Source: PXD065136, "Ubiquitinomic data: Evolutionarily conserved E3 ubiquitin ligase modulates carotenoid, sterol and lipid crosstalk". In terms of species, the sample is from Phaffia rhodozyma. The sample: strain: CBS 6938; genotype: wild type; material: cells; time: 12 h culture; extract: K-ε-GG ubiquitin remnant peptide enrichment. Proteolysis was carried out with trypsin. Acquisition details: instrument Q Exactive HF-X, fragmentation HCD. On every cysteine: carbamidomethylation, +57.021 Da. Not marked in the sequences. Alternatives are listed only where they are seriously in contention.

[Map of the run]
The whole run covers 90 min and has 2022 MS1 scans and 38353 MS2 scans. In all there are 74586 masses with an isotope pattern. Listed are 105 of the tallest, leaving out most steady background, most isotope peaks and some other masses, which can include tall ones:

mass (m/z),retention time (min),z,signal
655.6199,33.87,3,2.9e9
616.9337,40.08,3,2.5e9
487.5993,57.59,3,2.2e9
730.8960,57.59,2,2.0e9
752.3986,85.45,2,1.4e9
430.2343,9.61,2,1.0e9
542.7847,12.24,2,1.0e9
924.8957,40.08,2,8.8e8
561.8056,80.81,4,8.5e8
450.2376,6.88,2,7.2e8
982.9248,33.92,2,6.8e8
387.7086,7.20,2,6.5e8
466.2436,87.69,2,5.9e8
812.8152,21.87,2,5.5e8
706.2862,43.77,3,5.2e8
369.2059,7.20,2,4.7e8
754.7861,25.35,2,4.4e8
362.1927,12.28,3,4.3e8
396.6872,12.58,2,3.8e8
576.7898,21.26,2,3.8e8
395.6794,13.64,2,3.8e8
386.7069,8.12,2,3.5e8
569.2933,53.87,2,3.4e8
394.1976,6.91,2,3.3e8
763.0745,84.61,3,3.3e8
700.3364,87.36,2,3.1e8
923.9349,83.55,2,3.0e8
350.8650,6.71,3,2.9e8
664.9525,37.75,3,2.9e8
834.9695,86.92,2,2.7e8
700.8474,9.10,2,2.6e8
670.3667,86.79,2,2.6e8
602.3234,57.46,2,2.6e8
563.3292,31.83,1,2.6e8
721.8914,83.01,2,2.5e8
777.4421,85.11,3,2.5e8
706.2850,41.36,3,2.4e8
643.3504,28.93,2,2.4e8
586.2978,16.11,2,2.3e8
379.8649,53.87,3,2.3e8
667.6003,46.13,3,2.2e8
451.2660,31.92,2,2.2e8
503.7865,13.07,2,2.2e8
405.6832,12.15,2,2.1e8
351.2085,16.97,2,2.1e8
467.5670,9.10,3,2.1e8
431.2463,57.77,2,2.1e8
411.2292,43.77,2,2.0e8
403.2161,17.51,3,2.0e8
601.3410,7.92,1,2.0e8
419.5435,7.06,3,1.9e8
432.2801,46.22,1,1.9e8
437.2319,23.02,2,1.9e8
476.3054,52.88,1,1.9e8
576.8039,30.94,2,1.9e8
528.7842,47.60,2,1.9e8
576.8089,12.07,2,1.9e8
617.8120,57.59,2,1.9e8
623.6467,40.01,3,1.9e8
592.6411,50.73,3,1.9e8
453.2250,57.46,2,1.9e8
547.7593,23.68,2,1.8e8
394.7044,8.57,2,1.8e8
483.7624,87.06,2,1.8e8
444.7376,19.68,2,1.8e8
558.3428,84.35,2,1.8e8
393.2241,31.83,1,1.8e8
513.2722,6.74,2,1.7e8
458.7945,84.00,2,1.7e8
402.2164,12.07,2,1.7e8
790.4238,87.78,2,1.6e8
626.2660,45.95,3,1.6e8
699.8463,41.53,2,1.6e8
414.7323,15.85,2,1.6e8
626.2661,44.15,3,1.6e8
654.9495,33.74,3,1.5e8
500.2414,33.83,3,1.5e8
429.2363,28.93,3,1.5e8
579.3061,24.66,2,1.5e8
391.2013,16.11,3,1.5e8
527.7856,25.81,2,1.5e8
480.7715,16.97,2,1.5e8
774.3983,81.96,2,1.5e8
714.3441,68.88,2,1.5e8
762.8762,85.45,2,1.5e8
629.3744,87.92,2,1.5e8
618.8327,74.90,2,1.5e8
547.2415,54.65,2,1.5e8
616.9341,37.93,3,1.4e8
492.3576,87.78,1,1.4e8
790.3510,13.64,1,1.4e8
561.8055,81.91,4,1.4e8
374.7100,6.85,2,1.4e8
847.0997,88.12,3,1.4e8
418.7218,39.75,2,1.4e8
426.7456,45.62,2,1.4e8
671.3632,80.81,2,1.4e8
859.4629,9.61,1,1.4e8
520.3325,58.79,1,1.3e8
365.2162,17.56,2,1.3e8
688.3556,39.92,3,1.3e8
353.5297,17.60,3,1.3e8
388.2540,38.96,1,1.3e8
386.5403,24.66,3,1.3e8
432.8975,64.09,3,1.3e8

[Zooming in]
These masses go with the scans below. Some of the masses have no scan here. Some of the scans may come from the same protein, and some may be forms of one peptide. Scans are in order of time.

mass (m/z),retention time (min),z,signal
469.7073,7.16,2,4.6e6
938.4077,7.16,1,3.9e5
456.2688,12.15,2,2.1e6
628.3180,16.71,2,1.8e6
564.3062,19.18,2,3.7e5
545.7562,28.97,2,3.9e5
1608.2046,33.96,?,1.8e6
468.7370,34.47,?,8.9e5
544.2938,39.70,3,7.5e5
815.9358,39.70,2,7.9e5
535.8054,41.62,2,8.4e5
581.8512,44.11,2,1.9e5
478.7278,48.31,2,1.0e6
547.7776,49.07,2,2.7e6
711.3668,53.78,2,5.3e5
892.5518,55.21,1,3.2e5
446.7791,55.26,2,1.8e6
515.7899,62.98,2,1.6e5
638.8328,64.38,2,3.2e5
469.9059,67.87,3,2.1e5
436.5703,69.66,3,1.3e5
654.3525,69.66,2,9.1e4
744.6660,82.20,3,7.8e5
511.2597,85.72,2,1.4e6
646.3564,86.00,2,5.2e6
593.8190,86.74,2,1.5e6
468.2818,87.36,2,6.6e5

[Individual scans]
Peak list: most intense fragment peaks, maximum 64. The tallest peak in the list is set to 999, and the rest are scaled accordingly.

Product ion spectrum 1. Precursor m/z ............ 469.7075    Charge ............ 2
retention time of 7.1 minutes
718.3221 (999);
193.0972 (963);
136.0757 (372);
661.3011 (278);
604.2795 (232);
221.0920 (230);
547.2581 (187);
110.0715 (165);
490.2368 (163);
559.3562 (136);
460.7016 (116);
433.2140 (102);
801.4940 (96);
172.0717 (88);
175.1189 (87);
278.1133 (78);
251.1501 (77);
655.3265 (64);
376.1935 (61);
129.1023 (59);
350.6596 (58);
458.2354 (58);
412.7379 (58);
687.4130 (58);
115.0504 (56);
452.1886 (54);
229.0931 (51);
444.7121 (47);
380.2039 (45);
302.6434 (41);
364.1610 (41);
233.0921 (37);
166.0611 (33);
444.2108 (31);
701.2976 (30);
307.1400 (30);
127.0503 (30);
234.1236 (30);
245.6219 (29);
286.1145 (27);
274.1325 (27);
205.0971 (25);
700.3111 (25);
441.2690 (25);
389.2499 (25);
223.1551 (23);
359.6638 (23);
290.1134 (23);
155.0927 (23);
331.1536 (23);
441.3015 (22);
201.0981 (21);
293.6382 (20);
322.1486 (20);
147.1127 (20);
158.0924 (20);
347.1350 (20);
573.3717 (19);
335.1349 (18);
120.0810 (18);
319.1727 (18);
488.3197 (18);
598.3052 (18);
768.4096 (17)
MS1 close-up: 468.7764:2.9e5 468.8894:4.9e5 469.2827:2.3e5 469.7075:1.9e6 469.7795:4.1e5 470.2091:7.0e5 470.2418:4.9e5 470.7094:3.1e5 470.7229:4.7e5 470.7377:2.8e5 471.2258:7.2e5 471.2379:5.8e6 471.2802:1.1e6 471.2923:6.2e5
Fragment ions: 175.1189: y1 +R; 319.1727: y3 +GS; 376.1935: y4 +G; 433.2140: y5 +G; 490.2368: y6 +G; 245.6219: y6^2+; 547.2581: y7 +G; 274.1325: y7^2+; 604.2795: y8 +G; 302.6434: y8^2+; 661.3011: y9 +G; 331.1536: y9^2+; 718.3221: y10 +G; 359.6638: y10^2+; 221.0920: b2 +GY; 278.1133: b3 +G; 335.1349: b4 +G; 158.0924: y1-17; 293.6382: y8-18^2+; 322.1486: y9-18^2+; 700.3111: y10-18; 701.2976: y10-17; 350.6596: y10-18^2+; 193.0972: a2; 307.1400: a4; 460.7016: precursor-18^2+; 115.0504: internal GG; 172.0717: internal GGG; 229.0931: internal GGGG; 136.0757: Y immonium
Match: GYGGGGGGGGSR
Match confidence: almost certain
Runners-up: none in contention
Protein: ATP-dependent RNA helicase DBP2-A (A0A0F7SPJ4, Phaffia rhodozyma)

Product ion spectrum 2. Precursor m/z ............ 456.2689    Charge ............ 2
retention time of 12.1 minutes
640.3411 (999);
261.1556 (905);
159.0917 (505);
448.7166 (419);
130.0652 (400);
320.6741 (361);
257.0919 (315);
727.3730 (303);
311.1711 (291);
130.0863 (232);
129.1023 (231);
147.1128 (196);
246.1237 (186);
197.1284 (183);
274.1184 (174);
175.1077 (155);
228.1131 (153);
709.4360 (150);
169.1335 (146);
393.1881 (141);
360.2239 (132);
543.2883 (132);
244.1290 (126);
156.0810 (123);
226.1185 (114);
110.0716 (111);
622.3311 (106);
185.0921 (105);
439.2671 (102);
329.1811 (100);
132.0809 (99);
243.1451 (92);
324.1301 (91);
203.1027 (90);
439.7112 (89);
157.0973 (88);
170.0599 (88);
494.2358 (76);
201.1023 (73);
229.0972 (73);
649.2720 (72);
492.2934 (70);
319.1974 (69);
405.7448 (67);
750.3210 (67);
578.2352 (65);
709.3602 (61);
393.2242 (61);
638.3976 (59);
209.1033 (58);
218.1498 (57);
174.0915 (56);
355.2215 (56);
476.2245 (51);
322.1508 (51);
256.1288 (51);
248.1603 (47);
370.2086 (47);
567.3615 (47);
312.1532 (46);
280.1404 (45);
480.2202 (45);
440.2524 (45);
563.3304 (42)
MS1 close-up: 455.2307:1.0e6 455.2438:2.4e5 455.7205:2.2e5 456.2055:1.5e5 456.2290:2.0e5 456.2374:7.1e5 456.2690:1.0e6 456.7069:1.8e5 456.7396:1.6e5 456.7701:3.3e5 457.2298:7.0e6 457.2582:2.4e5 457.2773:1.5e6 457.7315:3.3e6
Fragment ions: 147.1128: y1 +K; 218.1498: y2 +A; 567.3615: y5 +HLV; 638.3976: y6 +A; 709.4360: y7 +A; 355.2215: y7^2+; 405.7448: y8^2+ +T; 203.1027: b2 +TT; 129.1023: y1-18; 130.0863: y1-17; 185.0921: b2-18; 256.1288: b3-18; 175.1077: a2; 110.0716: H immonium
Match: TTAAHLVAK
Match confidence: highly likely
Runners-up: none in contention
Protein: Replication factor C subunit 1 (A0A0F7SQI4, Phaffia rhodozyma)
Likely co-fragmented peptide: WSPSHATK (2+), giving 248.1603: y2; 274.1184: b2; 319.1974: y3; 543.2883: y5; 640.3411: y6; 727.3730: y7

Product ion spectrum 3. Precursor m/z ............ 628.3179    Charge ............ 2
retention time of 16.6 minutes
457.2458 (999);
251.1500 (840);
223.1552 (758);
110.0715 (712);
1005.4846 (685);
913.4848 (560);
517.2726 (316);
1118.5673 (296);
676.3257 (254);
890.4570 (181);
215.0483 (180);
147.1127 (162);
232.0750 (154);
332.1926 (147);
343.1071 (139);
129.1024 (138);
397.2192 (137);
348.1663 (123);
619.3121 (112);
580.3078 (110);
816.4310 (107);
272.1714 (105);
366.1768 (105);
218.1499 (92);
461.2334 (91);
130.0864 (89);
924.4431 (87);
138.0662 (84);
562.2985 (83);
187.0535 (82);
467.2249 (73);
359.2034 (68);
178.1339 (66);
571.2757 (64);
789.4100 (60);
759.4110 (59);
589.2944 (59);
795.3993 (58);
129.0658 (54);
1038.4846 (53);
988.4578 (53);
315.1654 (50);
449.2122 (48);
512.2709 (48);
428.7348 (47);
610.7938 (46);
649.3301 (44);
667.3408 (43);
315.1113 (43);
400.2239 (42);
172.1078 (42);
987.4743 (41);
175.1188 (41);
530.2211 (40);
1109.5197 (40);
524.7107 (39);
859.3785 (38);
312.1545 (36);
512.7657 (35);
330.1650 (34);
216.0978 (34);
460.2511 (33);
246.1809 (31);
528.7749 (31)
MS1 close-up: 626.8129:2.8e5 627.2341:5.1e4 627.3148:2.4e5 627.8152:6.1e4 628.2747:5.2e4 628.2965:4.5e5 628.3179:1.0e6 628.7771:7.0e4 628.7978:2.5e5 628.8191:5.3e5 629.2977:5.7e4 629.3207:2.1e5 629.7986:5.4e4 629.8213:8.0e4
Fragment ions: 147.1127: y1 +K; 218.1499: y2 +A; 332.1926: y3 +N; 461.2334: y4 +E; 589.2944: y5 +Q; 676.3257: y6 +S; 789.4100: y7 +I; 890.4570: y8 +T; 1005.4846: y9 +D; 1118.5673: y10 +L; 251.1500: b2 +HL; 366.1768: b3 +D; 467.2249: b4 +T; 580.3078: b5 +I; 667.3408: b6 +S; 795.3993: b7 +Q; 924.4431: b8 +E; 1038.4846: b9 +N; 1109.5197: b10 +A; 129.1024: y1-18; 130.0864: y1-17; 315.1654: y3-17; 987.4743: y9-18; 988.4578: y9-17; 348.1663: b3-18; 449.2122: b4-18; 562.2985: b5-18; 649.3301: b6-18; 223.1552: a2; 619.3121: precursor-18^2+; 216.0978: internal SQ; 312.1545: internal LDT-18; 330.1650: internal LDT; 110.0715: H immonium
Match: HLDTISQENAK
Match confidence: almost certain
Runners-up: none in contention
Protein: ATP-dependent RNA helicase DBP2-A (A0A0F7SPJ4, Phaffia rhodozyma)

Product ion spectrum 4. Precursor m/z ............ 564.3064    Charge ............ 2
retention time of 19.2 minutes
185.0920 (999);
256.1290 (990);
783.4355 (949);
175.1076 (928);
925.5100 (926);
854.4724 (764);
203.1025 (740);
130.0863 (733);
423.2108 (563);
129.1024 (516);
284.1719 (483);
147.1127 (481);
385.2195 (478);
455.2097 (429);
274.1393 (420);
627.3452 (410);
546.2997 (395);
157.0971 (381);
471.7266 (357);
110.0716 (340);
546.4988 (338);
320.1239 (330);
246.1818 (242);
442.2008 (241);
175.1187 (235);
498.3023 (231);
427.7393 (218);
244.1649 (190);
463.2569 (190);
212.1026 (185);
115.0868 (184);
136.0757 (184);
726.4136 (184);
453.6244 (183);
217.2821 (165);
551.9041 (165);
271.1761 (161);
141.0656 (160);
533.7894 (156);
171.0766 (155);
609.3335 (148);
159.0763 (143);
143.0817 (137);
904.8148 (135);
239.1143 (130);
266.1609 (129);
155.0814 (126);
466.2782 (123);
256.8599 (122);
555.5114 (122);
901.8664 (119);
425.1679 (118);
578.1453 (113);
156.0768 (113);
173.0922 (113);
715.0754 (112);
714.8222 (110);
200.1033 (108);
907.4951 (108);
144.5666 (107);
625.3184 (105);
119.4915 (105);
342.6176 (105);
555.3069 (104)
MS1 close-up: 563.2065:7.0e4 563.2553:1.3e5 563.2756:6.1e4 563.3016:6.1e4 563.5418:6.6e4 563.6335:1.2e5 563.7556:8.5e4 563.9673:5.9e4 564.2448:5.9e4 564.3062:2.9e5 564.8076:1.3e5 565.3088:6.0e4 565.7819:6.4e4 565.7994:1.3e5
Fragment ions: 147.1127: y1 +K; 284.1719: y2 +H; 385.2195: y3 +T; 498.3023: y4 +I; 627.3452: y5 +E; 726.4136: y6 +V; 783.4355: y7 +G; 854.4724: y8 +A; 427.7393: y8^2+; 925.5100: y9 +A; 463.2569: y9^2+; 203.1025: b2 +TT; 274.1393: b3 +A; 129.1024: y1-18; 130.0863: y1-17; 266.1609: y2-18; 609.3335: y5-18; 907.4951: y9-18; 185.0920: b2-18; 256.1290: b3-18; 175.1076: a2; 115.0868: internal AA-28; 143.0817: internal AA; 155.0814: internal TA-18; 157.0971: internal GV; 173.0922: internal TA; 200.1033: internal AAG; 239.1143: internal TH; 110.0716: H immonium
Match: TTAAGVEITHK
Match confidence: almost certain
Runners-up: none in contention
Protein: Replication factor C subunit 1 (A0A0F7SQI4, Phaffia rhodozyma)

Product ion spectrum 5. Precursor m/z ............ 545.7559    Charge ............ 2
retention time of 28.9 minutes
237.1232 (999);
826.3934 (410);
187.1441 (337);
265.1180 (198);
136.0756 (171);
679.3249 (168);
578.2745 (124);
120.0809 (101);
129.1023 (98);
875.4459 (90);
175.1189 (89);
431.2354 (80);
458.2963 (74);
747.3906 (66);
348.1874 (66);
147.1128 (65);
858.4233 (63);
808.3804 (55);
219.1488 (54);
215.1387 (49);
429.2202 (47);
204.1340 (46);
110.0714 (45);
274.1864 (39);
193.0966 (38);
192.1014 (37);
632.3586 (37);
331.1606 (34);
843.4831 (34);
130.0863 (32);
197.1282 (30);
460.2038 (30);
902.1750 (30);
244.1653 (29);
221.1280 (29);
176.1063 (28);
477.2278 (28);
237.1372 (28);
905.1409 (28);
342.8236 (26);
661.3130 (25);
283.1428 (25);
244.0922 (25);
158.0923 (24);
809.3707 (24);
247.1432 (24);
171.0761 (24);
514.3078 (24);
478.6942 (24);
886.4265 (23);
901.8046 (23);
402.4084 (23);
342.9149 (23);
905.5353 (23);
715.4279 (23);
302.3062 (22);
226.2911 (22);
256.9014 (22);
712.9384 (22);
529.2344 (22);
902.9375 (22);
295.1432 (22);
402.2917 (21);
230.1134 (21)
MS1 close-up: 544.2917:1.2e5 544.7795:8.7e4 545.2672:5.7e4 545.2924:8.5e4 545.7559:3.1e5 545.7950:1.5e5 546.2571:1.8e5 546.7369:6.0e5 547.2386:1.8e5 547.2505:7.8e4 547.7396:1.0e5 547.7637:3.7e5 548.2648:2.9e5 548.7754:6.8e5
Fragment ions: 147.1128: y1 +K; 348.1874: y3 +NS; 477.2278: y4 +E; 578.2745: y5 +T; 679.3249: y6 +T; 826.3934: y7 +F; 265.1180: b2 +TY; 129.1023: y1-18; 130.0863: y1-17; 331.1606: y3-17; 460.2038: y4-17; 230.1134: y4-18^2+; 661.3130: y6-18; 808.3804: y7-18; 809.3707: y7-17; 237.1232: a2; 244.0922: internal EN; 120.0809: F immonium; 136.0756: Y immonium
Match: TYFTTENSK
Match confidence: almost certain
Runners-up: none in contention
Protein: ATP-dependent RNA helicase DBP2-A (A0A0F7SPJ4, Phaffia rhodozyma)

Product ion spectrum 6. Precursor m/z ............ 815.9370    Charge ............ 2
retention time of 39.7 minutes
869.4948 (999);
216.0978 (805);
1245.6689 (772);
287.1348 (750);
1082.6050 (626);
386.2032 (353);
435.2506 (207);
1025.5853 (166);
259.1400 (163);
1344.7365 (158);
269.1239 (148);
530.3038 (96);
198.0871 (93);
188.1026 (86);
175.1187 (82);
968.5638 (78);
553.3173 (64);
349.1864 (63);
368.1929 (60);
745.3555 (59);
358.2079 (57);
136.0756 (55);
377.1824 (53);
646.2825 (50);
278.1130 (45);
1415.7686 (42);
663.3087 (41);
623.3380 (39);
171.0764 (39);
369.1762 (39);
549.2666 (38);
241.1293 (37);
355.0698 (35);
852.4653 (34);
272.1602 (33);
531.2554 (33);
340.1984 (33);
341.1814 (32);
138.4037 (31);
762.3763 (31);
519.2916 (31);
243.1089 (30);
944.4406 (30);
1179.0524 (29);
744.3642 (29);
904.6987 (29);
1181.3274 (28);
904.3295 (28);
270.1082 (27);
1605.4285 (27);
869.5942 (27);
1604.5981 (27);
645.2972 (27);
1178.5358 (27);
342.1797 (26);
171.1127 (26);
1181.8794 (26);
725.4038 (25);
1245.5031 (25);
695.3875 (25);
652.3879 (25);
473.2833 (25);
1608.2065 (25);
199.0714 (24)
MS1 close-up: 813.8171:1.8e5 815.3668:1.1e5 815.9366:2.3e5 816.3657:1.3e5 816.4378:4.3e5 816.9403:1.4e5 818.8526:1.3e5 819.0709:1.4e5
Fragment ions: 175.1187: y1 +R; 473.2833: y4 +GQI; 530.3038: y5 +G; 869.4948: y7 +PK[GG]; 435.2506: y7^2+; 968.5638: y8 +V; 1025.5853: y9 +G; 1082.6050: y10 +G; 1245.6689: y11 +Y; 623.3380: y11^2+; 1344.7365: y12 +V; 1415.7686: y13 +A; 216.0978: b2 +NT; 287.1348: b3 +A; 386.2032: b4 +V; 549.2666: b5 +Y; 663.3087: b7 +GG; 762.3763: b8 +V; 852.4653: y7-17; 198.0871: b2-18; 199.0714: b2-17; 269.1239: b3-18; 270.1082: b3-17; 368.1929: b4-18; 369.1762: b4-17; 531.2554: b5-18; 645.2972: b7-18; 646.2825: b7-17; 744.3642: b8-18; 745.3555: b8-17; 188.1026: a2; 259.1400: a3; 358.2079: a4; 171.1127: internal AV; 243.1089: internal GGQ; 272.1602: internal TAV; 278.1130: internal YGG; 340.1984: internal PK[GG]; 377.1824: internal VYGG; 695.3875: internal PK[GG]GGQI; 136.0756: Y immonium
Match: NTAVYGGVPK[GG]GGQIR
Match confidence: almost certain
Runners-up: none in contention
Protein: ATP-dependent RNA helicase DBP2-A (A0A0F7SPJ4, Phaffia rhodozyma)

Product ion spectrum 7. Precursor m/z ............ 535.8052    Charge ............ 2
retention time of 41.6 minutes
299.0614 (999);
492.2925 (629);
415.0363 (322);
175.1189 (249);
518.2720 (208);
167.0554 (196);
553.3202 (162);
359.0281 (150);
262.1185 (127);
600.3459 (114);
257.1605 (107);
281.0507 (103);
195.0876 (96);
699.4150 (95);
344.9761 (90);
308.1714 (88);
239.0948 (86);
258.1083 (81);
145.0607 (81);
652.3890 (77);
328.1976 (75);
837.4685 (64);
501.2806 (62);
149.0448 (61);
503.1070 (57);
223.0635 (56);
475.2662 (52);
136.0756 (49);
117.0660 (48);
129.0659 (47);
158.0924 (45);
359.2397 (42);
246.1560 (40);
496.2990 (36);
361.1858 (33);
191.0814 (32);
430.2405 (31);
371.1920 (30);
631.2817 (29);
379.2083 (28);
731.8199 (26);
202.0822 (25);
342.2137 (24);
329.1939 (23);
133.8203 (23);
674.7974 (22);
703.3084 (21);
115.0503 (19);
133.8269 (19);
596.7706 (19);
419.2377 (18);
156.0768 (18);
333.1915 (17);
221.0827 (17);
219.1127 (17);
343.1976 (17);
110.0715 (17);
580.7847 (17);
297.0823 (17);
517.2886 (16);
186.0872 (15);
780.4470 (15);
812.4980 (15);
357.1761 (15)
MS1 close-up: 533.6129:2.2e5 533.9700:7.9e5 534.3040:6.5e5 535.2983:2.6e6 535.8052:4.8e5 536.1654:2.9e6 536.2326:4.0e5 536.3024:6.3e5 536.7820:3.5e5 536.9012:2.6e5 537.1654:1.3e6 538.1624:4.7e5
Fragment ions: 175.1189: y1 +R; 329.1939: y3 +PG; 430.2405: y4 +T; 501.2806: y5 +A; 600.3459: y6 +V; 699.4150: y7 +V; 812.4980: y8 +I; 129.0659: b2 +GA; 258.1083: b3 +E; 371.1920: b4 +I; 158.0924: y1-17; 343.1976: a4
Match: GAEIVVATPGR isolated at M+1
Match confidence: highly likely
Runners-up: none in contention
Protein: ATP-dependent RNA helicase DBP2-A (A0A0F7SPJ4, Phaffia rhodozyma)

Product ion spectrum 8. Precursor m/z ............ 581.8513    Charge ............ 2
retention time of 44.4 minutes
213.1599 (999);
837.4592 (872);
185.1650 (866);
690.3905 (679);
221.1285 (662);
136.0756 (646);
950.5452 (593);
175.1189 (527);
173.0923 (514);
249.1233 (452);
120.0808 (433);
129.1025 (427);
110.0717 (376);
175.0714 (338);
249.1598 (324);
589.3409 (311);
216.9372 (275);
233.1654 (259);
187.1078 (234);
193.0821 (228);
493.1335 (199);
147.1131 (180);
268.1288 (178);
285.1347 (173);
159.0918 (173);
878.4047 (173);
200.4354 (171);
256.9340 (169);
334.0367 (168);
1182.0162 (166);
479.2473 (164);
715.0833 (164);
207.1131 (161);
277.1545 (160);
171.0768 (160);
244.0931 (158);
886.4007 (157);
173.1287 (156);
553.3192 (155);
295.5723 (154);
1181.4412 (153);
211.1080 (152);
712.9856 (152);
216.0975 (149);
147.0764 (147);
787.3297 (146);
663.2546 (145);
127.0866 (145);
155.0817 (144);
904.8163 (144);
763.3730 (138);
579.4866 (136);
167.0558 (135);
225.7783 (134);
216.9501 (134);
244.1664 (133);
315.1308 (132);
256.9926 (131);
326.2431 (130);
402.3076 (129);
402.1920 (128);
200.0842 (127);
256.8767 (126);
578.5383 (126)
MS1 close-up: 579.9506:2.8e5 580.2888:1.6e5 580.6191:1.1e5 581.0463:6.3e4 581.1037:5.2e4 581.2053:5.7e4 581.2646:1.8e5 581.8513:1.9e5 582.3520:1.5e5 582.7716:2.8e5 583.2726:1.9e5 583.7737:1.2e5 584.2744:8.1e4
Fragment ions: 175.1189: y1 +R; 589.3409: y4 +ATK[GG]; 690.3905: y5 +T; 837.4592: y6 +F; 950.5452: y7 +I; 213.1599: b2 +VI; 326.2431: b3 +I; 185.1650: a2; 120.0808: F immonium
Match: VIIFTATK[GG]R
Match confidence: almost certain
Runners-up: none in contention
Protein: ATP-dependent RNA helicase DBP2-A (A0A0F7SPJ4, Phaffia rhodozyma)

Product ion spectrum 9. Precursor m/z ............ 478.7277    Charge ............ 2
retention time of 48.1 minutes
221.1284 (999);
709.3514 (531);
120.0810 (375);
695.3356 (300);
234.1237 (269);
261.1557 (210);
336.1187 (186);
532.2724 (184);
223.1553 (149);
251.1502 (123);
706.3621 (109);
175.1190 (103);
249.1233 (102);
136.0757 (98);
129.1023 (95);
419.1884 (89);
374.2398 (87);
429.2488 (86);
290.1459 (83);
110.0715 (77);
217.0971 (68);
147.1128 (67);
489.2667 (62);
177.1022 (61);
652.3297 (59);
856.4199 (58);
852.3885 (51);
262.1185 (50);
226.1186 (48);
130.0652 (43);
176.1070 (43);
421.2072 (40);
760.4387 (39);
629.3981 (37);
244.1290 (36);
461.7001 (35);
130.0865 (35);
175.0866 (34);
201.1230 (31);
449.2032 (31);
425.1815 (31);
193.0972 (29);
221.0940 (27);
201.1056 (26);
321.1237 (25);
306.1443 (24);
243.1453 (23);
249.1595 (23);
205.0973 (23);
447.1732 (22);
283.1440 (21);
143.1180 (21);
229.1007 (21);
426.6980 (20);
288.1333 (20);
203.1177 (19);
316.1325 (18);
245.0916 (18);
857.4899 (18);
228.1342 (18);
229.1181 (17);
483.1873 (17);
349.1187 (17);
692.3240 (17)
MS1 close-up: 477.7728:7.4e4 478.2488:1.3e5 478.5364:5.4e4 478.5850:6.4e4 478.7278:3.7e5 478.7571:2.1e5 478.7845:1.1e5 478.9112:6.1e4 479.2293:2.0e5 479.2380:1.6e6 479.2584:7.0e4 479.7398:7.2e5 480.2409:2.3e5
Fragment ions: 175.1190: y1 +R; 290.1459: y2 +D; 419.1884: y3 +E; 532.2724: y4 +I; 695.3356: y5 +Y; 262.1185: b2 +NF; 425.1815: b3 +Y; 245.0916: b2-17; 234.1237: a2; 120.0810: F immonium; 136.0757: Y immonium
Match: NFYIEDR
Match confidence: almost certain
Runners-up: none in contention
Protein: ATP-dependent RNA helicase DBP2-A (A0A0F7SPJ4, Phaffia rhodozyma)
Likely co-fragmented peptide: TFGYDINK (2+), giving 147.1128: y1; 249.1233: b2; 261.1557: y2; 306.1443: b3; 374.2398: y3; 489.2667: y4; 652.3297: y5; 709.3514: y6; 856.4199: y7

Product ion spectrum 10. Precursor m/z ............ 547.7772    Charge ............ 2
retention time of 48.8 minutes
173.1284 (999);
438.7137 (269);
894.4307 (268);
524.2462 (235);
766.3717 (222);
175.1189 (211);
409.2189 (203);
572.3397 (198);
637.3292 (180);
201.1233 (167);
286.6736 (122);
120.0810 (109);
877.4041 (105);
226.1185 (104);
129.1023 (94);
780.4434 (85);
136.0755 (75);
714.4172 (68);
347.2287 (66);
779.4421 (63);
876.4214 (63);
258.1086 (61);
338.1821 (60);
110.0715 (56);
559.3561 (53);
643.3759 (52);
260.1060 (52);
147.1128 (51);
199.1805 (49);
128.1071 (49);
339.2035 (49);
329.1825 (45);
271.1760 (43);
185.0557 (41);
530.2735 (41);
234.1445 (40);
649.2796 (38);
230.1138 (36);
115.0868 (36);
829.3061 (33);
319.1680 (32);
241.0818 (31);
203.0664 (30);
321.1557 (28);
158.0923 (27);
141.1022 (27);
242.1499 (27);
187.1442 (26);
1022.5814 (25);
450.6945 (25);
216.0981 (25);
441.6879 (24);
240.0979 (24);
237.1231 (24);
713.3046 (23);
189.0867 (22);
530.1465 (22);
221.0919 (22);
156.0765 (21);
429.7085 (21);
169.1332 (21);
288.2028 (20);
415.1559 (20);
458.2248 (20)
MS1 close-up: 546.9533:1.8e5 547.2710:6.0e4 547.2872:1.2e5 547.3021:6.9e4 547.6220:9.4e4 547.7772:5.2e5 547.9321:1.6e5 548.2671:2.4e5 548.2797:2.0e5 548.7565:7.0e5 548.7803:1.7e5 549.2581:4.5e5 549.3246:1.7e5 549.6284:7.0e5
Fragment ions: 175.1189: y1 +R; 338.1821: y2 +Y; 409.2189: y3 +A; 524.2462: y4 +D; 637.3292: y5 +I; 319.1680: y5^2+; 766.3717: y6 +E; 894.4307: y7 +Q; 201.1233: b2 +SI; 329.1825: b3 +Q; 458.2248: b4 +E; 158.0923: y1-17; 321.1557: y2-17; 876.4214: y7-18; 877.4041: y7-17; 438.7137: y7-18^2+; 173.1284: a2; 230.1138: internal QE-28; 240.0979: internal QE-18; 242.1499: internal IQ; 258.1086: internal QE; 136.0755: Y immonium
Match: SIQEIDAYR
Match confidence: almost certain
Runners-up: none in contention
Protein: ATP-dependent RNA helicase DBP2-A (A0A0F7SPJ4, Phaffia rhodozyma)

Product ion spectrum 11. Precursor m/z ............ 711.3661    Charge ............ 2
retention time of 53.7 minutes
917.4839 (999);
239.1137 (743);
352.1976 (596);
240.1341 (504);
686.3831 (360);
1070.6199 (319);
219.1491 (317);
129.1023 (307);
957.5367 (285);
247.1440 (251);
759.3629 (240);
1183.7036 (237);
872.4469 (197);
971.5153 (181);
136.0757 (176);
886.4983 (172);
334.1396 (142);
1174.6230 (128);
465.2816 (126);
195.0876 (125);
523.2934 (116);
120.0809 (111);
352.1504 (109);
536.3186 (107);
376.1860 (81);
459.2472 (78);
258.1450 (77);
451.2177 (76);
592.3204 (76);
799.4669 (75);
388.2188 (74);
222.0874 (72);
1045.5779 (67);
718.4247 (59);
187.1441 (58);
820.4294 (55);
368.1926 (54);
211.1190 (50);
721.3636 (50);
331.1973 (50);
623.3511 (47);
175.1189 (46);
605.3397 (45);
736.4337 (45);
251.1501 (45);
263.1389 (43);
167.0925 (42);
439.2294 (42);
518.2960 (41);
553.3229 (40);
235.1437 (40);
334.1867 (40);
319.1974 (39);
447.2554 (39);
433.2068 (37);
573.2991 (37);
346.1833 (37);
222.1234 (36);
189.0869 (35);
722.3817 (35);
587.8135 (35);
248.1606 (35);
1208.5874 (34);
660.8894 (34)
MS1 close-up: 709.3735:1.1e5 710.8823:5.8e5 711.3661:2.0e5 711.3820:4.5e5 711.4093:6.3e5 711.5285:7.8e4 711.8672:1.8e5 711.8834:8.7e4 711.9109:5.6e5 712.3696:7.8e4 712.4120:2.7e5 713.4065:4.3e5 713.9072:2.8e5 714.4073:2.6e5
Fragment ions: 331.1973: y3 +PSK; 388.2188: y4 +G; 573.2991: y6 +NA; 759.3629: y8 +GE; 872.4469: y9 +L; 971.5153: y10 +V; 189.0869: b2 +TS; 352.1504: b3 +Y; 451.2177: b4 +V; 129.1023: y1-18; 334.1396: b3-18; 433.2068: b4-18; 136.0757: Y immonium
Match: TSYVVLGENAGPSK
Match confidence: almost certain
Runners-up: none in contention
Protein: Replication factor C subunit 1 (A0A0F7SQI4, Phaffia rhodozyma)
Likely co-fragmented peptide: FVEKPVEFVGNR (2+), giving 175.1189: y1; 247.1440: b2; 346.1833: y3; 376.1860: b3; 592.3204: y5; 721.3636: y6; 820.4294: y7; 917.4839: y8; 1045.5779: y9; 1174.6230: y10

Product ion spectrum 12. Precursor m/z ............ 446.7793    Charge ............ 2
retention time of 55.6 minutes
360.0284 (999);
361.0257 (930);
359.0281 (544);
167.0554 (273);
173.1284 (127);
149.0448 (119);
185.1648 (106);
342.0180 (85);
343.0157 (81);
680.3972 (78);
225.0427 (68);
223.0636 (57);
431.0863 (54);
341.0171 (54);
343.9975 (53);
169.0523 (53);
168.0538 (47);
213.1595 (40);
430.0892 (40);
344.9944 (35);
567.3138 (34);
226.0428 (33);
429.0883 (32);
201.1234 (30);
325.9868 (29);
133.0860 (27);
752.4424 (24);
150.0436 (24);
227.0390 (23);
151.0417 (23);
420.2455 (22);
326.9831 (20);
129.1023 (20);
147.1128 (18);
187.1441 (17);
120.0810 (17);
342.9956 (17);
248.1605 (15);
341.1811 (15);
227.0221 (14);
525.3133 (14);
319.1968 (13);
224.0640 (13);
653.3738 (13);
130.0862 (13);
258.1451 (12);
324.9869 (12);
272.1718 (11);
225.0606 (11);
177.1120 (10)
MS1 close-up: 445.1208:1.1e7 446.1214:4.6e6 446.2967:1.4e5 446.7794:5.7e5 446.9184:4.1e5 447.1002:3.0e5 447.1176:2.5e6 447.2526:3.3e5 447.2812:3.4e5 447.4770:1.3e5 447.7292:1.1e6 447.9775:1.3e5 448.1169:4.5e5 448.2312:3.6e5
Compared with scan 8, this peptide measures about 270.14 Da lighter. The peaks in common include that scan's b2. Shifted by that mass: scan 8's y4 to 319.1968 (y3 here), y5 to 420.2455 (y4 here), y6 to 567.3138 (y5 here), y7 to 680.3972 (y6 here).
Fragment ions: 147.1128: y1 +K; 248.1605: y2 +T; 319.1968: y3 +A; 420.2455: y4 +T; 567.3138: y5 +F; 680.3972: y6 +I; 213.1595: b2 +VI; 129.1023: y1-18; 130.0862: y1-17; 185.1648: a2; 120.0810: F immonium
Match: VIIFTATK
Match confidence: highly likely
Runners-up: none in contention
Protein: ATP-dependent RNA helicase DBP2-A (A0A0F7SPJ4, Phaffia rhodozyma)

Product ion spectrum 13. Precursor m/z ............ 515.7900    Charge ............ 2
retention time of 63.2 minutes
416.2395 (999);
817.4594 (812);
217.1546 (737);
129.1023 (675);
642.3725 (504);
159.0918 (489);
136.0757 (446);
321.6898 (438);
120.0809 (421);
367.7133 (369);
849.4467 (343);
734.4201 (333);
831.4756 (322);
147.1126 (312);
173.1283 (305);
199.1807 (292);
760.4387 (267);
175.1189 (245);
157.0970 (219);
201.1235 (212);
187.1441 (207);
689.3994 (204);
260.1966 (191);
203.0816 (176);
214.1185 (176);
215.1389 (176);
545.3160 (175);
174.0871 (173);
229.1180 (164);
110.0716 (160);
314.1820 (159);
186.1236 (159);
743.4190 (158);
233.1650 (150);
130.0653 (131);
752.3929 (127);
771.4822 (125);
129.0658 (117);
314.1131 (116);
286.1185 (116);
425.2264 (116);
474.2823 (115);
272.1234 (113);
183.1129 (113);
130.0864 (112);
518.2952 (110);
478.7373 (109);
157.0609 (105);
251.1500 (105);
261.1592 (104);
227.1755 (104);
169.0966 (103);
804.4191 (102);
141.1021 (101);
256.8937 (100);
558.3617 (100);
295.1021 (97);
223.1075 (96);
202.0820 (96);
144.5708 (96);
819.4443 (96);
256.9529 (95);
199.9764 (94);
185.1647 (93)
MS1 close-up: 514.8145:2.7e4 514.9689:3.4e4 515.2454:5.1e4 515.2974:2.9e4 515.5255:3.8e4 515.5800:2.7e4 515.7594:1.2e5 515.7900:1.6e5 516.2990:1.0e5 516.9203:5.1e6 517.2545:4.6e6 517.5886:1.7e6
Fragment ions: 147.1126: y1 +K; 260.1966: y2 +I; 558.3617: y5 +NAL; 689.3994: y6 +M; 760.4387: y7 +A; 817.4594: y8 +G; 214.1185: b3 +GGV; 129.1023: y1-18; 130.0864: y1-17; 186.1236: a3
Match: GGVGAMNALIK
Match confidence: almost certain
Runners-up: none in contention
Protein: Replication factor C subunit 1 (A0A0F7SQI4, Phaffia rhodozyma)

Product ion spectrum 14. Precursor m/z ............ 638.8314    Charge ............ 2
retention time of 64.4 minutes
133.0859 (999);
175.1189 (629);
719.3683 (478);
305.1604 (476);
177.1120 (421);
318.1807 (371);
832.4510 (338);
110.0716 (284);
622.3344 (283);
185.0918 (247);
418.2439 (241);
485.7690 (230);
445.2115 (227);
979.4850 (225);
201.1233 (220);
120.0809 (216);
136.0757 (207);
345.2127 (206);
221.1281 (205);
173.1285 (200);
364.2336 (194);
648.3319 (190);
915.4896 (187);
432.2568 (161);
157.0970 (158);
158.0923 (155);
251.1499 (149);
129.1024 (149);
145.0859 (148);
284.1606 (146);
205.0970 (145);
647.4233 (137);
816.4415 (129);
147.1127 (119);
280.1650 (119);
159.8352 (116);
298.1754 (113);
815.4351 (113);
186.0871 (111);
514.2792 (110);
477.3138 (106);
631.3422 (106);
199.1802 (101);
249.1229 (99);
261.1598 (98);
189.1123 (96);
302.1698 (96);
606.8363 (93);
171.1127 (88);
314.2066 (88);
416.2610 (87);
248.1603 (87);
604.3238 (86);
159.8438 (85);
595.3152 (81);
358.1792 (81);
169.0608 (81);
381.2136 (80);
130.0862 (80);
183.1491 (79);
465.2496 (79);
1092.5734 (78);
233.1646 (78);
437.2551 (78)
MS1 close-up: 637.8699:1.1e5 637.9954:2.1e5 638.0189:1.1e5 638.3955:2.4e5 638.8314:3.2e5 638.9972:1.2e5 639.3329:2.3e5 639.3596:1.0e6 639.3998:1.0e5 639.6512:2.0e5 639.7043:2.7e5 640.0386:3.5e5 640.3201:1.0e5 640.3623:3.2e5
Fragment ions: 175.1189: y1 +R; 432.2568: y4 +VAS; 648.3319: y6 +TD; 719.3683: y7 +A; 832.4510: y8 +I; 979.4850: y9 +M[Oxidation]; 1092.5734: y10 +I; 595.3152: y11^2+ +P; 185.0918: b2 +SP; 298.1754: b3 +I; 445.2115: b4 +M[Oxidation]; 158.0923: y1-17; 915.4896: y9-64; 280.1650: b3-18; 381.2136: b4-64; 157.0970: a2; 606.8363: precursor-64^2+; 358.1792: internal PIM[Oxidation]
Match: SPIM[Oxidation]IATDVASR
Match confidence: almost certain
Runners-up: none in contention
Protein: ATP-dependent RNA helicase DBP2-A (A0A0F7SPJ4, Phaffia rhodozyma)

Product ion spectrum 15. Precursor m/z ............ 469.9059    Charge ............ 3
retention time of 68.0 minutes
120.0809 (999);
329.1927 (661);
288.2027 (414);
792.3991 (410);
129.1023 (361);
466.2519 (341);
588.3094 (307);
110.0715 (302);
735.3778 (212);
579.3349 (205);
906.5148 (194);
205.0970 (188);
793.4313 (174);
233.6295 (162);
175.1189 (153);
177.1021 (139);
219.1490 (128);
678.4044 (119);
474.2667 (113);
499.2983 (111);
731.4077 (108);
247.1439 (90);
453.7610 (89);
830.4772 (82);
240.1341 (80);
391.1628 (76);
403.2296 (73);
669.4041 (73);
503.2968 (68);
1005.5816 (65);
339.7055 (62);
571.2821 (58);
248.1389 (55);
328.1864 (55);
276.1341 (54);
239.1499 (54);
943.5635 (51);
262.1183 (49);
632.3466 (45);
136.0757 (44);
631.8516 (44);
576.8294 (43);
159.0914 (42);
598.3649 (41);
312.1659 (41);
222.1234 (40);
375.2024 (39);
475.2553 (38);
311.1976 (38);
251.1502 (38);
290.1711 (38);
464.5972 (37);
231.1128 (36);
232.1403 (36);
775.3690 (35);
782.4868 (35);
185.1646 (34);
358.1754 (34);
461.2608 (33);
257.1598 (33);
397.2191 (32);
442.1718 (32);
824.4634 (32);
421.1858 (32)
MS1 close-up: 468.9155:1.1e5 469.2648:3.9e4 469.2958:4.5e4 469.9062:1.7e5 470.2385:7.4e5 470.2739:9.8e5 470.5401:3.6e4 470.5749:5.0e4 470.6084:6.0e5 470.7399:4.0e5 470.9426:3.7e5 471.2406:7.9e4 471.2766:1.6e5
Fragment ions: 824.4634: y8; 461.2608: y9^2+ +P; 129.1023: y1-18; 312.1659: y6-17^2+; 110.0715: H immonium; 159.0914: W immonium
Match: QDGWPALAIHGDK
Match confidence: about even
Runners-up: none in contention
Protein: ATP-dependent RNA helicase DBP2-A (A0A0F7SPJ4, Phaffia rhodozyma), if the peptide is right
Likely co-fragmented peptide: KQFVLDVLHPGR (3+), giving 175.1189: y1; 232.1403: y2; 257.1598: b2; 329.1927: y3; 466.2519: y4; 503.2968: b4; 579.3349: y5; 678.4044: y6; 731.4077: b6; 793.4313: y7; 830.4772: b7; 906.5148: y8; 943.5635: b8; 1005.5816: y9

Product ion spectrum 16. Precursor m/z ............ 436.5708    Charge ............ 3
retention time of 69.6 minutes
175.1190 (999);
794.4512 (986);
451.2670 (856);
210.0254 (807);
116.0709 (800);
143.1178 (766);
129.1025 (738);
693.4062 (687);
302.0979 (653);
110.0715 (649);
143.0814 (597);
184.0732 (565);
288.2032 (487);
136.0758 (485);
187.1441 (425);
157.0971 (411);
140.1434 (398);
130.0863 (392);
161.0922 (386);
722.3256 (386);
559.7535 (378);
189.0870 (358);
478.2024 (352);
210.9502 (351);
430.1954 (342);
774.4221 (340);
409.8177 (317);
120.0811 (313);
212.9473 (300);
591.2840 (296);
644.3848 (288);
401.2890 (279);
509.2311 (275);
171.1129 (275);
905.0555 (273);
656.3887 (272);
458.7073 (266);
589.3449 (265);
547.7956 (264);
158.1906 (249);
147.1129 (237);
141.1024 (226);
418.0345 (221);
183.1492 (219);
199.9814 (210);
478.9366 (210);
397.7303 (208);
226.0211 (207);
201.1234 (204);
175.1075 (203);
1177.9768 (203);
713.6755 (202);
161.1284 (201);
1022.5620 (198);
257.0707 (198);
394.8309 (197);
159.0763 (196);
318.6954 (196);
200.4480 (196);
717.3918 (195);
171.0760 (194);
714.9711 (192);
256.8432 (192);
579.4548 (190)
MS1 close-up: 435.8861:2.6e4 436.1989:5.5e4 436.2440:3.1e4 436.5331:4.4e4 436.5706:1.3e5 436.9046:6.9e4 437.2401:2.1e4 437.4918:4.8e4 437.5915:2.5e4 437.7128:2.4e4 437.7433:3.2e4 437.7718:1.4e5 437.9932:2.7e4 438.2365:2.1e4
Fragment ions: 175.1190: y1 +R; 288.2032: y2 +L; 451.2670: y3 +Y; 693.4062: y4 +K[GG]; 794.4512: y5 +T; 397.7303: y5^2+; 1022.5620: y7 +DL; 171.1129: b2 +VA; 143.1178: a2; 302.0979: internal ADD; 136.0758: Y immonium
Match: VADDLTK[GG]YLR
Match confidence: almost certain
Runners-up: none in contention
Protein: ATP-dependent RNA helicase DBP2-A (A0A0F7SPJ4, Phaffia rhodozyma)

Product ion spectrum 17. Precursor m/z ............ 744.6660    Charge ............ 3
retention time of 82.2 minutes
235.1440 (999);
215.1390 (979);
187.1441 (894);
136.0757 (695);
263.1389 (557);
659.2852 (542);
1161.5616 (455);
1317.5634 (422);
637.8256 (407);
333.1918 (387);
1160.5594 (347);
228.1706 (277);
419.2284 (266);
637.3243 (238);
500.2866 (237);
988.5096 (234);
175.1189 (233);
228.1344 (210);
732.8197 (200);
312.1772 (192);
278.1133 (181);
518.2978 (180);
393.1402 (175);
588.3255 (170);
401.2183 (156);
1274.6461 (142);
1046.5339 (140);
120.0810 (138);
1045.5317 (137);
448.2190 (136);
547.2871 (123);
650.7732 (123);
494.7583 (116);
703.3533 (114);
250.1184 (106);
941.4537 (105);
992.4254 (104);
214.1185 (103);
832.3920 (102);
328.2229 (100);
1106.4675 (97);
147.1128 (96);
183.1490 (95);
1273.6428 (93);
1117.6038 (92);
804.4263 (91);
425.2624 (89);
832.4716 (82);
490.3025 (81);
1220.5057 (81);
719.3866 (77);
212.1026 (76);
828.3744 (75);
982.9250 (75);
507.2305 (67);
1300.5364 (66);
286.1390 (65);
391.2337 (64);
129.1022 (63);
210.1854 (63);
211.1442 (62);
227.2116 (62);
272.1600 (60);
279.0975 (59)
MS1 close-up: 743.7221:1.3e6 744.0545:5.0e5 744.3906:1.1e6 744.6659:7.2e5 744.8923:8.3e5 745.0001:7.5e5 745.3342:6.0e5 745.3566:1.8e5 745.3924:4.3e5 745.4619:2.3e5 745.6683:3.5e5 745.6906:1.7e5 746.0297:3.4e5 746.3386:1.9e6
Fragment ions: 175.1189: y1 +R; 312.1772: y2 +H; 425.2624: y3 +I; 588.3255: y4 +Y; 703.3533: y5 +D; 832.3920: y6 +E; 992.4254: y7 +C; 1106.4675: y8 +N; 1220.5057: y9 +N; 1317.5634: y10 +P; 659.2852: y10^2+; 732.8197: y11^2+ +F; 263.1389: b2 +YV; 1300.5364: y10-17; 650.7732: y10-17^2+; 235.1440: a2; 393.1402: internal NYD; 120.0810: F immonium; 136.0757: Y immonium
Match: YVINYDFPNNCEDYIHR
Match confidence: almost certain
Runners-up: none in contention
Protein: ATP-dependent RNA helicase DBP2-A (A0A0F7SPJ4, Phaffia rhodozyma)
Likely co-fragmented peptide: TLLNGPSGTVVDWK (2+), giving 147.1128: y1; 215.1390: b2; 328.2229: b3; 333.1918: y2; 448.2190: y3; 547.2871: y4; 804.4263: y7; 988.5096: y9; 1045.5317: y10

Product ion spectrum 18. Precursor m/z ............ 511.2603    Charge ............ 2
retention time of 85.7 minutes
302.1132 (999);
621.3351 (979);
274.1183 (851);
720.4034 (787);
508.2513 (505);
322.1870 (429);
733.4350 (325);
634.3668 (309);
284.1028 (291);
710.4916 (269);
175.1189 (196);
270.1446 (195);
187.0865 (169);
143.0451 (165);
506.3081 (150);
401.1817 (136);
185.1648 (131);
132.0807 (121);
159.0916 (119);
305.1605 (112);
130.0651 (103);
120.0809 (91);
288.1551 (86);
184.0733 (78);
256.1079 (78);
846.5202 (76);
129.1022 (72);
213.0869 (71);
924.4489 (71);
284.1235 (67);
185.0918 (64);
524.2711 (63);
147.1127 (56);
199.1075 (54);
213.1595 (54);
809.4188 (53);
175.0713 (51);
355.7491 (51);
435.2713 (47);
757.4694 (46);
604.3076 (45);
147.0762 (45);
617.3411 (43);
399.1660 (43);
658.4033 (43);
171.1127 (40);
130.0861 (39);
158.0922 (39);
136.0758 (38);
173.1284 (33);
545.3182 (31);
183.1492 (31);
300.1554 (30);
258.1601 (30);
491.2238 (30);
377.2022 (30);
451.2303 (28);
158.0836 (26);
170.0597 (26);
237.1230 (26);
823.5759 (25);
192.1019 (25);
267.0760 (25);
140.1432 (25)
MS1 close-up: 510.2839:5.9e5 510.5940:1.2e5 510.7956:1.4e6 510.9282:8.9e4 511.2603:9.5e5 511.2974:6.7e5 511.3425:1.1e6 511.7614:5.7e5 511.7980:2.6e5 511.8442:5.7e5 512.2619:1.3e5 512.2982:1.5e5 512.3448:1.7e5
Fragment ions: 175.1189: y1 +R; 322.1870: y2 +F; 451.2303: y3 +E; 508.2513: y4 +G; 621.3351: y5 +L; 720.4034: y6 +V; 302.1132: b2 +DW; 401.1817: b3 +V; 158.0922: y1-17; 305.1605: y2-17; 491.2238: y4-17; 604.3076: y5-17; 284.1028: b2-18; 274.1183: a2; 171.1127: internal LG; 185.1648: internal VL-28; 213.1595: internal VL; 300.1554: internal LGE; 120.0809: F immonium; 159.0916: W immonium
Match: DWVLGEFR
Match confidence: almost certain
Runners-up: none in contention
Protein: ATP-dependent RNA helicase DBP2-A (A0A0F7SPJ4, Phaffia rhodozyma)
Likely co-fragmented peptide: SSIVQALFR (2+), giving 175.0713: b2; 288.1551: b3; 435.2713: y3; 506.3081: y4; 634.3668: y5; 733.4350: y6; 846.5202: y7

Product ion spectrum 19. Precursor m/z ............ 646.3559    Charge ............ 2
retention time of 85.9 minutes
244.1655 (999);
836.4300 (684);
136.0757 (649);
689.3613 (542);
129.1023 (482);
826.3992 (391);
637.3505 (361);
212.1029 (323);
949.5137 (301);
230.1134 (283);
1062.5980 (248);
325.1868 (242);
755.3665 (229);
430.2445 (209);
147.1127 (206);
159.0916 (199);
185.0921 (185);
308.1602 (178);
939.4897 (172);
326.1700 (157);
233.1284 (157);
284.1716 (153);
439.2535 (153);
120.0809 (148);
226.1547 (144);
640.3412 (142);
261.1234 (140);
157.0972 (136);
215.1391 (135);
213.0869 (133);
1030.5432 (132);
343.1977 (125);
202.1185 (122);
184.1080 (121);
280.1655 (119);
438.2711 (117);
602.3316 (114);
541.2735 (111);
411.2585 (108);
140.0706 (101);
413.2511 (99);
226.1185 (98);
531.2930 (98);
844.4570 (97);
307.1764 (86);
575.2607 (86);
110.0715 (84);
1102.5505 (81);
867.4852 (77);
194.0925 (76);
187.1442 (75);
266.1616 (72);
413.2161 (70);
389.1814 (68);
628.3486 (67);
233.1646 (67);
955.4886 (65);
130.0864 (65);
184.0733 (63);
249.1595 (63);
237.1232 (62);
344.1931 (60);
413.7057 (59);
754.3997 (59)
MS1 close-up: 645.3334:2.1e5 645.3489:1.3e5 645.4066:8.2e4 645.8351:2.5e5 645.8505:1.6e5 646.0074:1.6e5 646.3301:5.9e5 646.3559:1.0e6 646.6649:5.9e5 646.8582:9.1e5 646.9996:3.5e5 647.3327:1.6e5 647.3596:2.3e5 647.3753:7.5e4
Fragment ions: 147.1127: y1 +K; 244.1655: y2 +P; 430.2445: y3 +W; 531.2930: y4 +T; 602.3316: y5 +A; 689.3613: y6 +S; 836.4300: y7 +F; 949.5137: y8 +L; 1062.5980: y9 +L; 230.1134: b2 +QT; 343.1977: b3 +L; 129.1023: y1-18; 130.0864: y1-17; 226.1547: y2-18; 413.2161: y3-17; 212.1029: b2-18; 213.0869: b2-17; 325.1868: b3-18; 326.1700: b3-17; 438.2711: b4-18; 439.2535: b4-17; 844.4570: b8-18; 1030.5432: b9-18; 202.1185: a2; 637.3505: precursor-18^2+; 187.1442: internal TL-28; 215.1391: internal TL; 120.0809: F immonium; 159.0916: W immonium
Match: QTLLFSATWPK
Match confidence: almost certain
Runners-up: none in contention
Protein: ATP-dependent RNA helicase DBP2-A (A0A0F7SPJ4, Phaffia rhodozyma)

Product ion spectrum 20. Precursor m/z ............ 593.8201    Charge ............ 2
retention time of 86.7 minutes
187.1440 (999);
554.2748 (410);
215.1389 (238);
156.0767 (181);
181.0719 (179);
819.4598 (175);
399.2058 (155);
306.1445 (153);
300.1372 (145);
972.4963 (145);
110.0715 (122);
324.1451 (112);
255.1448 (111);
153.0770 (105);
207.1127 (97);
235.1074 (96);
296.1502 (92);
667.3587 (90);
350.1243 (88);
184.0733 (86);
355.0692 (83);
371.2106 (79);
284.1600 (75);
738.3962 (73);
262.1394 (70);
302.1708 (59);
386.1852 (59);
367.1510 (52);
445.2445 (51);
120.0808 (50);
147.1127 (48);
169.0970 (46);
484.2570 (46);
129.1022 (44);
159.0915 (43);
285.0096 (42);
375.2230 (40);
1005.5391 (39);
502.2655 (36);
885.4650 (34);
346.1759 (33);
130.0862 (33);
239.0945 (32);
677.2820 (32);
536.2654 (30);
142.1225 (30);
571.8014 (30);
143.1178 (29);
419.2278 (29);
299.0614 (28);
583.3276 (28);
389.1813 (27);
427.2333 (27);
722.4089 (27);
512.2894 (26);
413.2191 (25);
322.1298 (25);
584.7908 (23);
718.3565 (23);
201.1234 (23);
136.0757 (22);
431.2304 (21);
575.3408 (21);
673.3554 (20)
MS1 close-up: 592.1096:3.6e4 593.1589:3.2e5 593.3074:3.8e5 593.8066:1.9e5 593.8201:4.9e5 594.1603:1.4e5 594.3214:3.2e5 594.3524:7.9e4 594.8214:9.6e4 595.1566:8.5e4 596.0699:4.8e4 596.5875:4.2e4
Fragment ions: 156.0767: y1 +H; 255.1448: y2 +V; 386.1852: y3 +M; 554.2748: y5 +PA; 667.3587: y6 +L; 738.3962: y7 +A; 885.4650: y8 +F; 972.4963: y9 +S; 215.1389: b2 +TI; 302.1708: b3 +S; 284.1600: b3-18; 431.2304: b4-18; 502.2655: b5-18; 187.1440: a2; 169.0970: internal PA; 201.1234: internal IS; 207.1127: internal SF-28; 235.1074: internal SF; 300.1372: internal PAM; 306.1445: internal SFA; 399.2058: internal PAMV; 413.2191: internal LPAM; 419.2278: internal ISFA; 110.0715: H immonium; 120.0808: F immonium
Match: TISFALPAMVH
Match confidence: almost certain
Runners-up: none in contention
Protein: ATP-dependent RNA helicase DBP2-A (A0A0F7SPJ4, Phaffia rhodozyma)

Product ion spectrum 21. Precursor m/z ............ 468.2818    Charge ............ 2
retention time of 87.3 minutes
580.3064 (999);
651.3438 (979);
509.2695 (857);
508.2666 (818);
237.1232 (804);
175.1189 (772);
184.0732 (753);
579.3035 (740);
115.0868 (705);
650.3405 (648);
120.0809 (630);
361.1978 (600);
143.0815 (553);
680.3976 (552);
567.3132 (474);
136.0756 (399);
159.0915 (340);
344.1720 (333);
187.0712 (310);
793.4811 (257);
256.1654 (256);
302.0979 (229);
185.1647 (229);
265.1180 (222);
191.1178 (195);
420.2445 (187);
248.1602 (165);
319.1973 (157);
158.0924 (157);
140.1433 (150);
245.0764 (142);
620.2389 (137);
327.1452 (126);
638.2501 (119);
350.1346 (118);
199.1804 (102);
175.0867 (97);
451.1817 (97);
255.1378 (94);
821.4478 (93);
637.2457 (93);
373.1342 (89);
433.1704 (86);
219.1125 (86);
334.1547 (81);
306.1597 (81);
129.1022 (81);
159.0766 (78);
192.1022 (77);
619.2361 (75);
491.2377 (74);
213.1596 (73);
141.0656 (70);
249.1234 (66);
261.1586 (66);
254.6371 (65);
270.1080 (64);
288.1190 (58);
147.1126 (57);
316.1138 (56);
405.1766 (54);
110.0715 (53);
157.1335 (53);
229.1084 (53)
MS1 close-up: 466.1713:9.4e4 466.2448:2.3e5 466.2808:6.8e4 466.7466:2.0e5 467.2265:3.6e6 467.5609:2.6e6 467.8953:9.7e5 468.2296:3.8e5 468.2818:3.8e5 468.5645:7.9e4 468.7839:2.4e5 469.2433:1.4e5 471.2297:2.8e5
Relative to scan 12, this peptide measures about 43.00 Da heavier. The peaks in common include scan 12's y1, y2, y3, y4, y5 and y6. Moved by the same mass: that scan's b2 to 256.1654.
Fragment ions: 147.1126: y1 +K; 248.1602: y2 +T; 319.1973: y3 +A; 420.2445: y4 +T; 567.3132: y5 +F; 680.3976: y6 +I; 793.4811: y7 +I; 143.0815: b1 +[Carbamyl]-V; 256.1654: b2 +I; 129.1022: y1-18; 115.0868: a1; 120.0809: F immonium
Match: [Carbamyl]-VIIFTATK
Match confidence: highly likely
Runners-up: none in contention
Protein: ATP-dependent RNA helicase DBP2-A (A0A0F7SPJ4, Phaffia rhodozyma)

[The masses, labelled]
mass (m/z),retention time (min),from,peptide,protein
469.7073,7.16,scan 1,GYGGGGGGGGSR,ATP-dependent RNA helicase DBP2-A (A0A0F7SPJ4)
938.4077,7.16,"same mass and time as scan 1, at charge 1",GYGGGGGGGGSR,ATP-dependent RNA helicase DBP2-A (A0A0F7SPJ4)
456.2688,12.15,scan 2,TTAAHLVAK,Replication factor C subunit 1 (A0A0F7SQI4)
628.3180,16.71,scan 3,HLDTISQENAK,ATP-dependent RNA helicase DBP2-A (A0A0F7SPJ4)
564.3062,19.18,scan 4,TTAAGVEITHK,Replication factor C subunit 1 (A0A0F7SQI4)
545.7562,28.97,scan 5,TYFTTENSK,ATP-dependent RNA helicase DBP2-A (A0A0F7SPJ4)
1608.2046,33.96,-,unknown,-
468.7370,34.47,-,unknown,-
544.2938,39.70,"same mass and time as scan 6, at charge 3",NTAVYGGVPK[GG]GGQIR,ATP-dependent RNA helicase DBP2-A (A0A0F7SPJ4)
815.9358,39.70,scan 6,NTAVYGGVPK[GG]GGQIR,ATP-dependent RNA helicase DBP2-A (A0A0F7SPJ4)
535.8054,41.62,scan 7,GAEIVVATPGR isolated at M+1,ATP-dependent RNA helicase DBP2-A (A0A0F7SPJ4)
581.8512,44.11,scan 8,VIIFTATK[GG]R,ATP-dependent RNA helicase DBP2-A (A0A0F7SPJ4)
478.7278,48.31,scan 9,NFYIEDR,ATP-dependent RNA helicase DBP2-A (A0A0F7SPJ4)
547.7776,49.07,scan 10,SIQEIDAYR,ATP-dependent RNA helicase DBP2-A (A0A0F7SPJ4)
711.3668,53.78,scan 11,TSYVVLGENAGPSK,Replication factor C subunit 1 (A0A0F7SQI4)
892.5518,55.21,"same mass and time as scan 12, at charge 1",VIIFTATK,ATP-dependent RNA helicase DBP2-A (A0A0F7SPJ4)
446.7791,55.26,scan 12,VIIFTATK,ATP-dependent RNA helicase DBP2-A (A0A0F7SPJ4)
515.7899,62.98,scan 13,GGVGAMNALIK,Replication factor C subunit 1 (A0A0F7SQI4)
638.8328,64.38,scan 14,SPIM[Oxidation]IATDVASR,ATP-dependent RNA helicase DBP2-A (A0A0F7SPJ4)
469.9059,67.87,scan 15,QDGWPALAIHGDK (uncertain),"ATP-dependent RNA helicase DBP2-A (A0A0F7SPJ4), if the peptide is right"
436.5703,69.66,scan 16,VADDLTK[GG]YLR,ATP-dependent RNA helicase DBP2-A (A0A0F7SPJ4)
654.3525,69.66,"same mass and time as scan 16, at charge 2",VADDLTK[GG]YLR,ATP-dependent RNA helicase DBP2-A (A0A0F7SPJ4)
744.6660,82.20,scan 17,YVINYDFPNNCEDYIHR,ATP-dependent RNA helicase DBP2-A (A0A0F7SPJ4)
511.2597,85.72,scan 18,DWVLGEFR,ATP-dependent RNA helicase DBP2-A (A0A0F7SPJ4)
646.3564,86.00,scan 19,QTLLFSATWPK,ATP-dependent RNA helicase DBP2-A (A0A0F7SPJ4)
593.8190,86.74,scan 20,TISFALPAMVH,ATP-dependent RNA helicase DBP2-A (A0A0F7SPJ4)
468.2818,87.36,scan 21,[Carbamyl]-VIIFTATK,ATP-dependent RNA helicase DBP2-A (A0A0F7SPJ4)

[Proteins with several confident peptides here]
- Scans 1, 3, 5, 6, 7, 8, 9, 10, 12, 14, 16, 17, 18, 19, 20 and 21: 15 peptides of ATP-dependent RNA helicase DBP2-A (A0A0F7SPJ4, Phaffia rhodozyma). These scans cover residues 85-91, 97-105, 173-183, 226-240, 245-255, 302-312, 360-389, 408-415, 419-430, 452-468, 483-491 and 555-566 of its 567 residues. Scan 15 may belong here too.
- Scans 2, 4, 11 and 13: 4 peptides of Replication factor C subunit 1 (A0A0F7SQI4, Phaffia rhodozyma). These scans cover residues 322-335, 488-496, 538-548 and 565-575 of its 997 residues.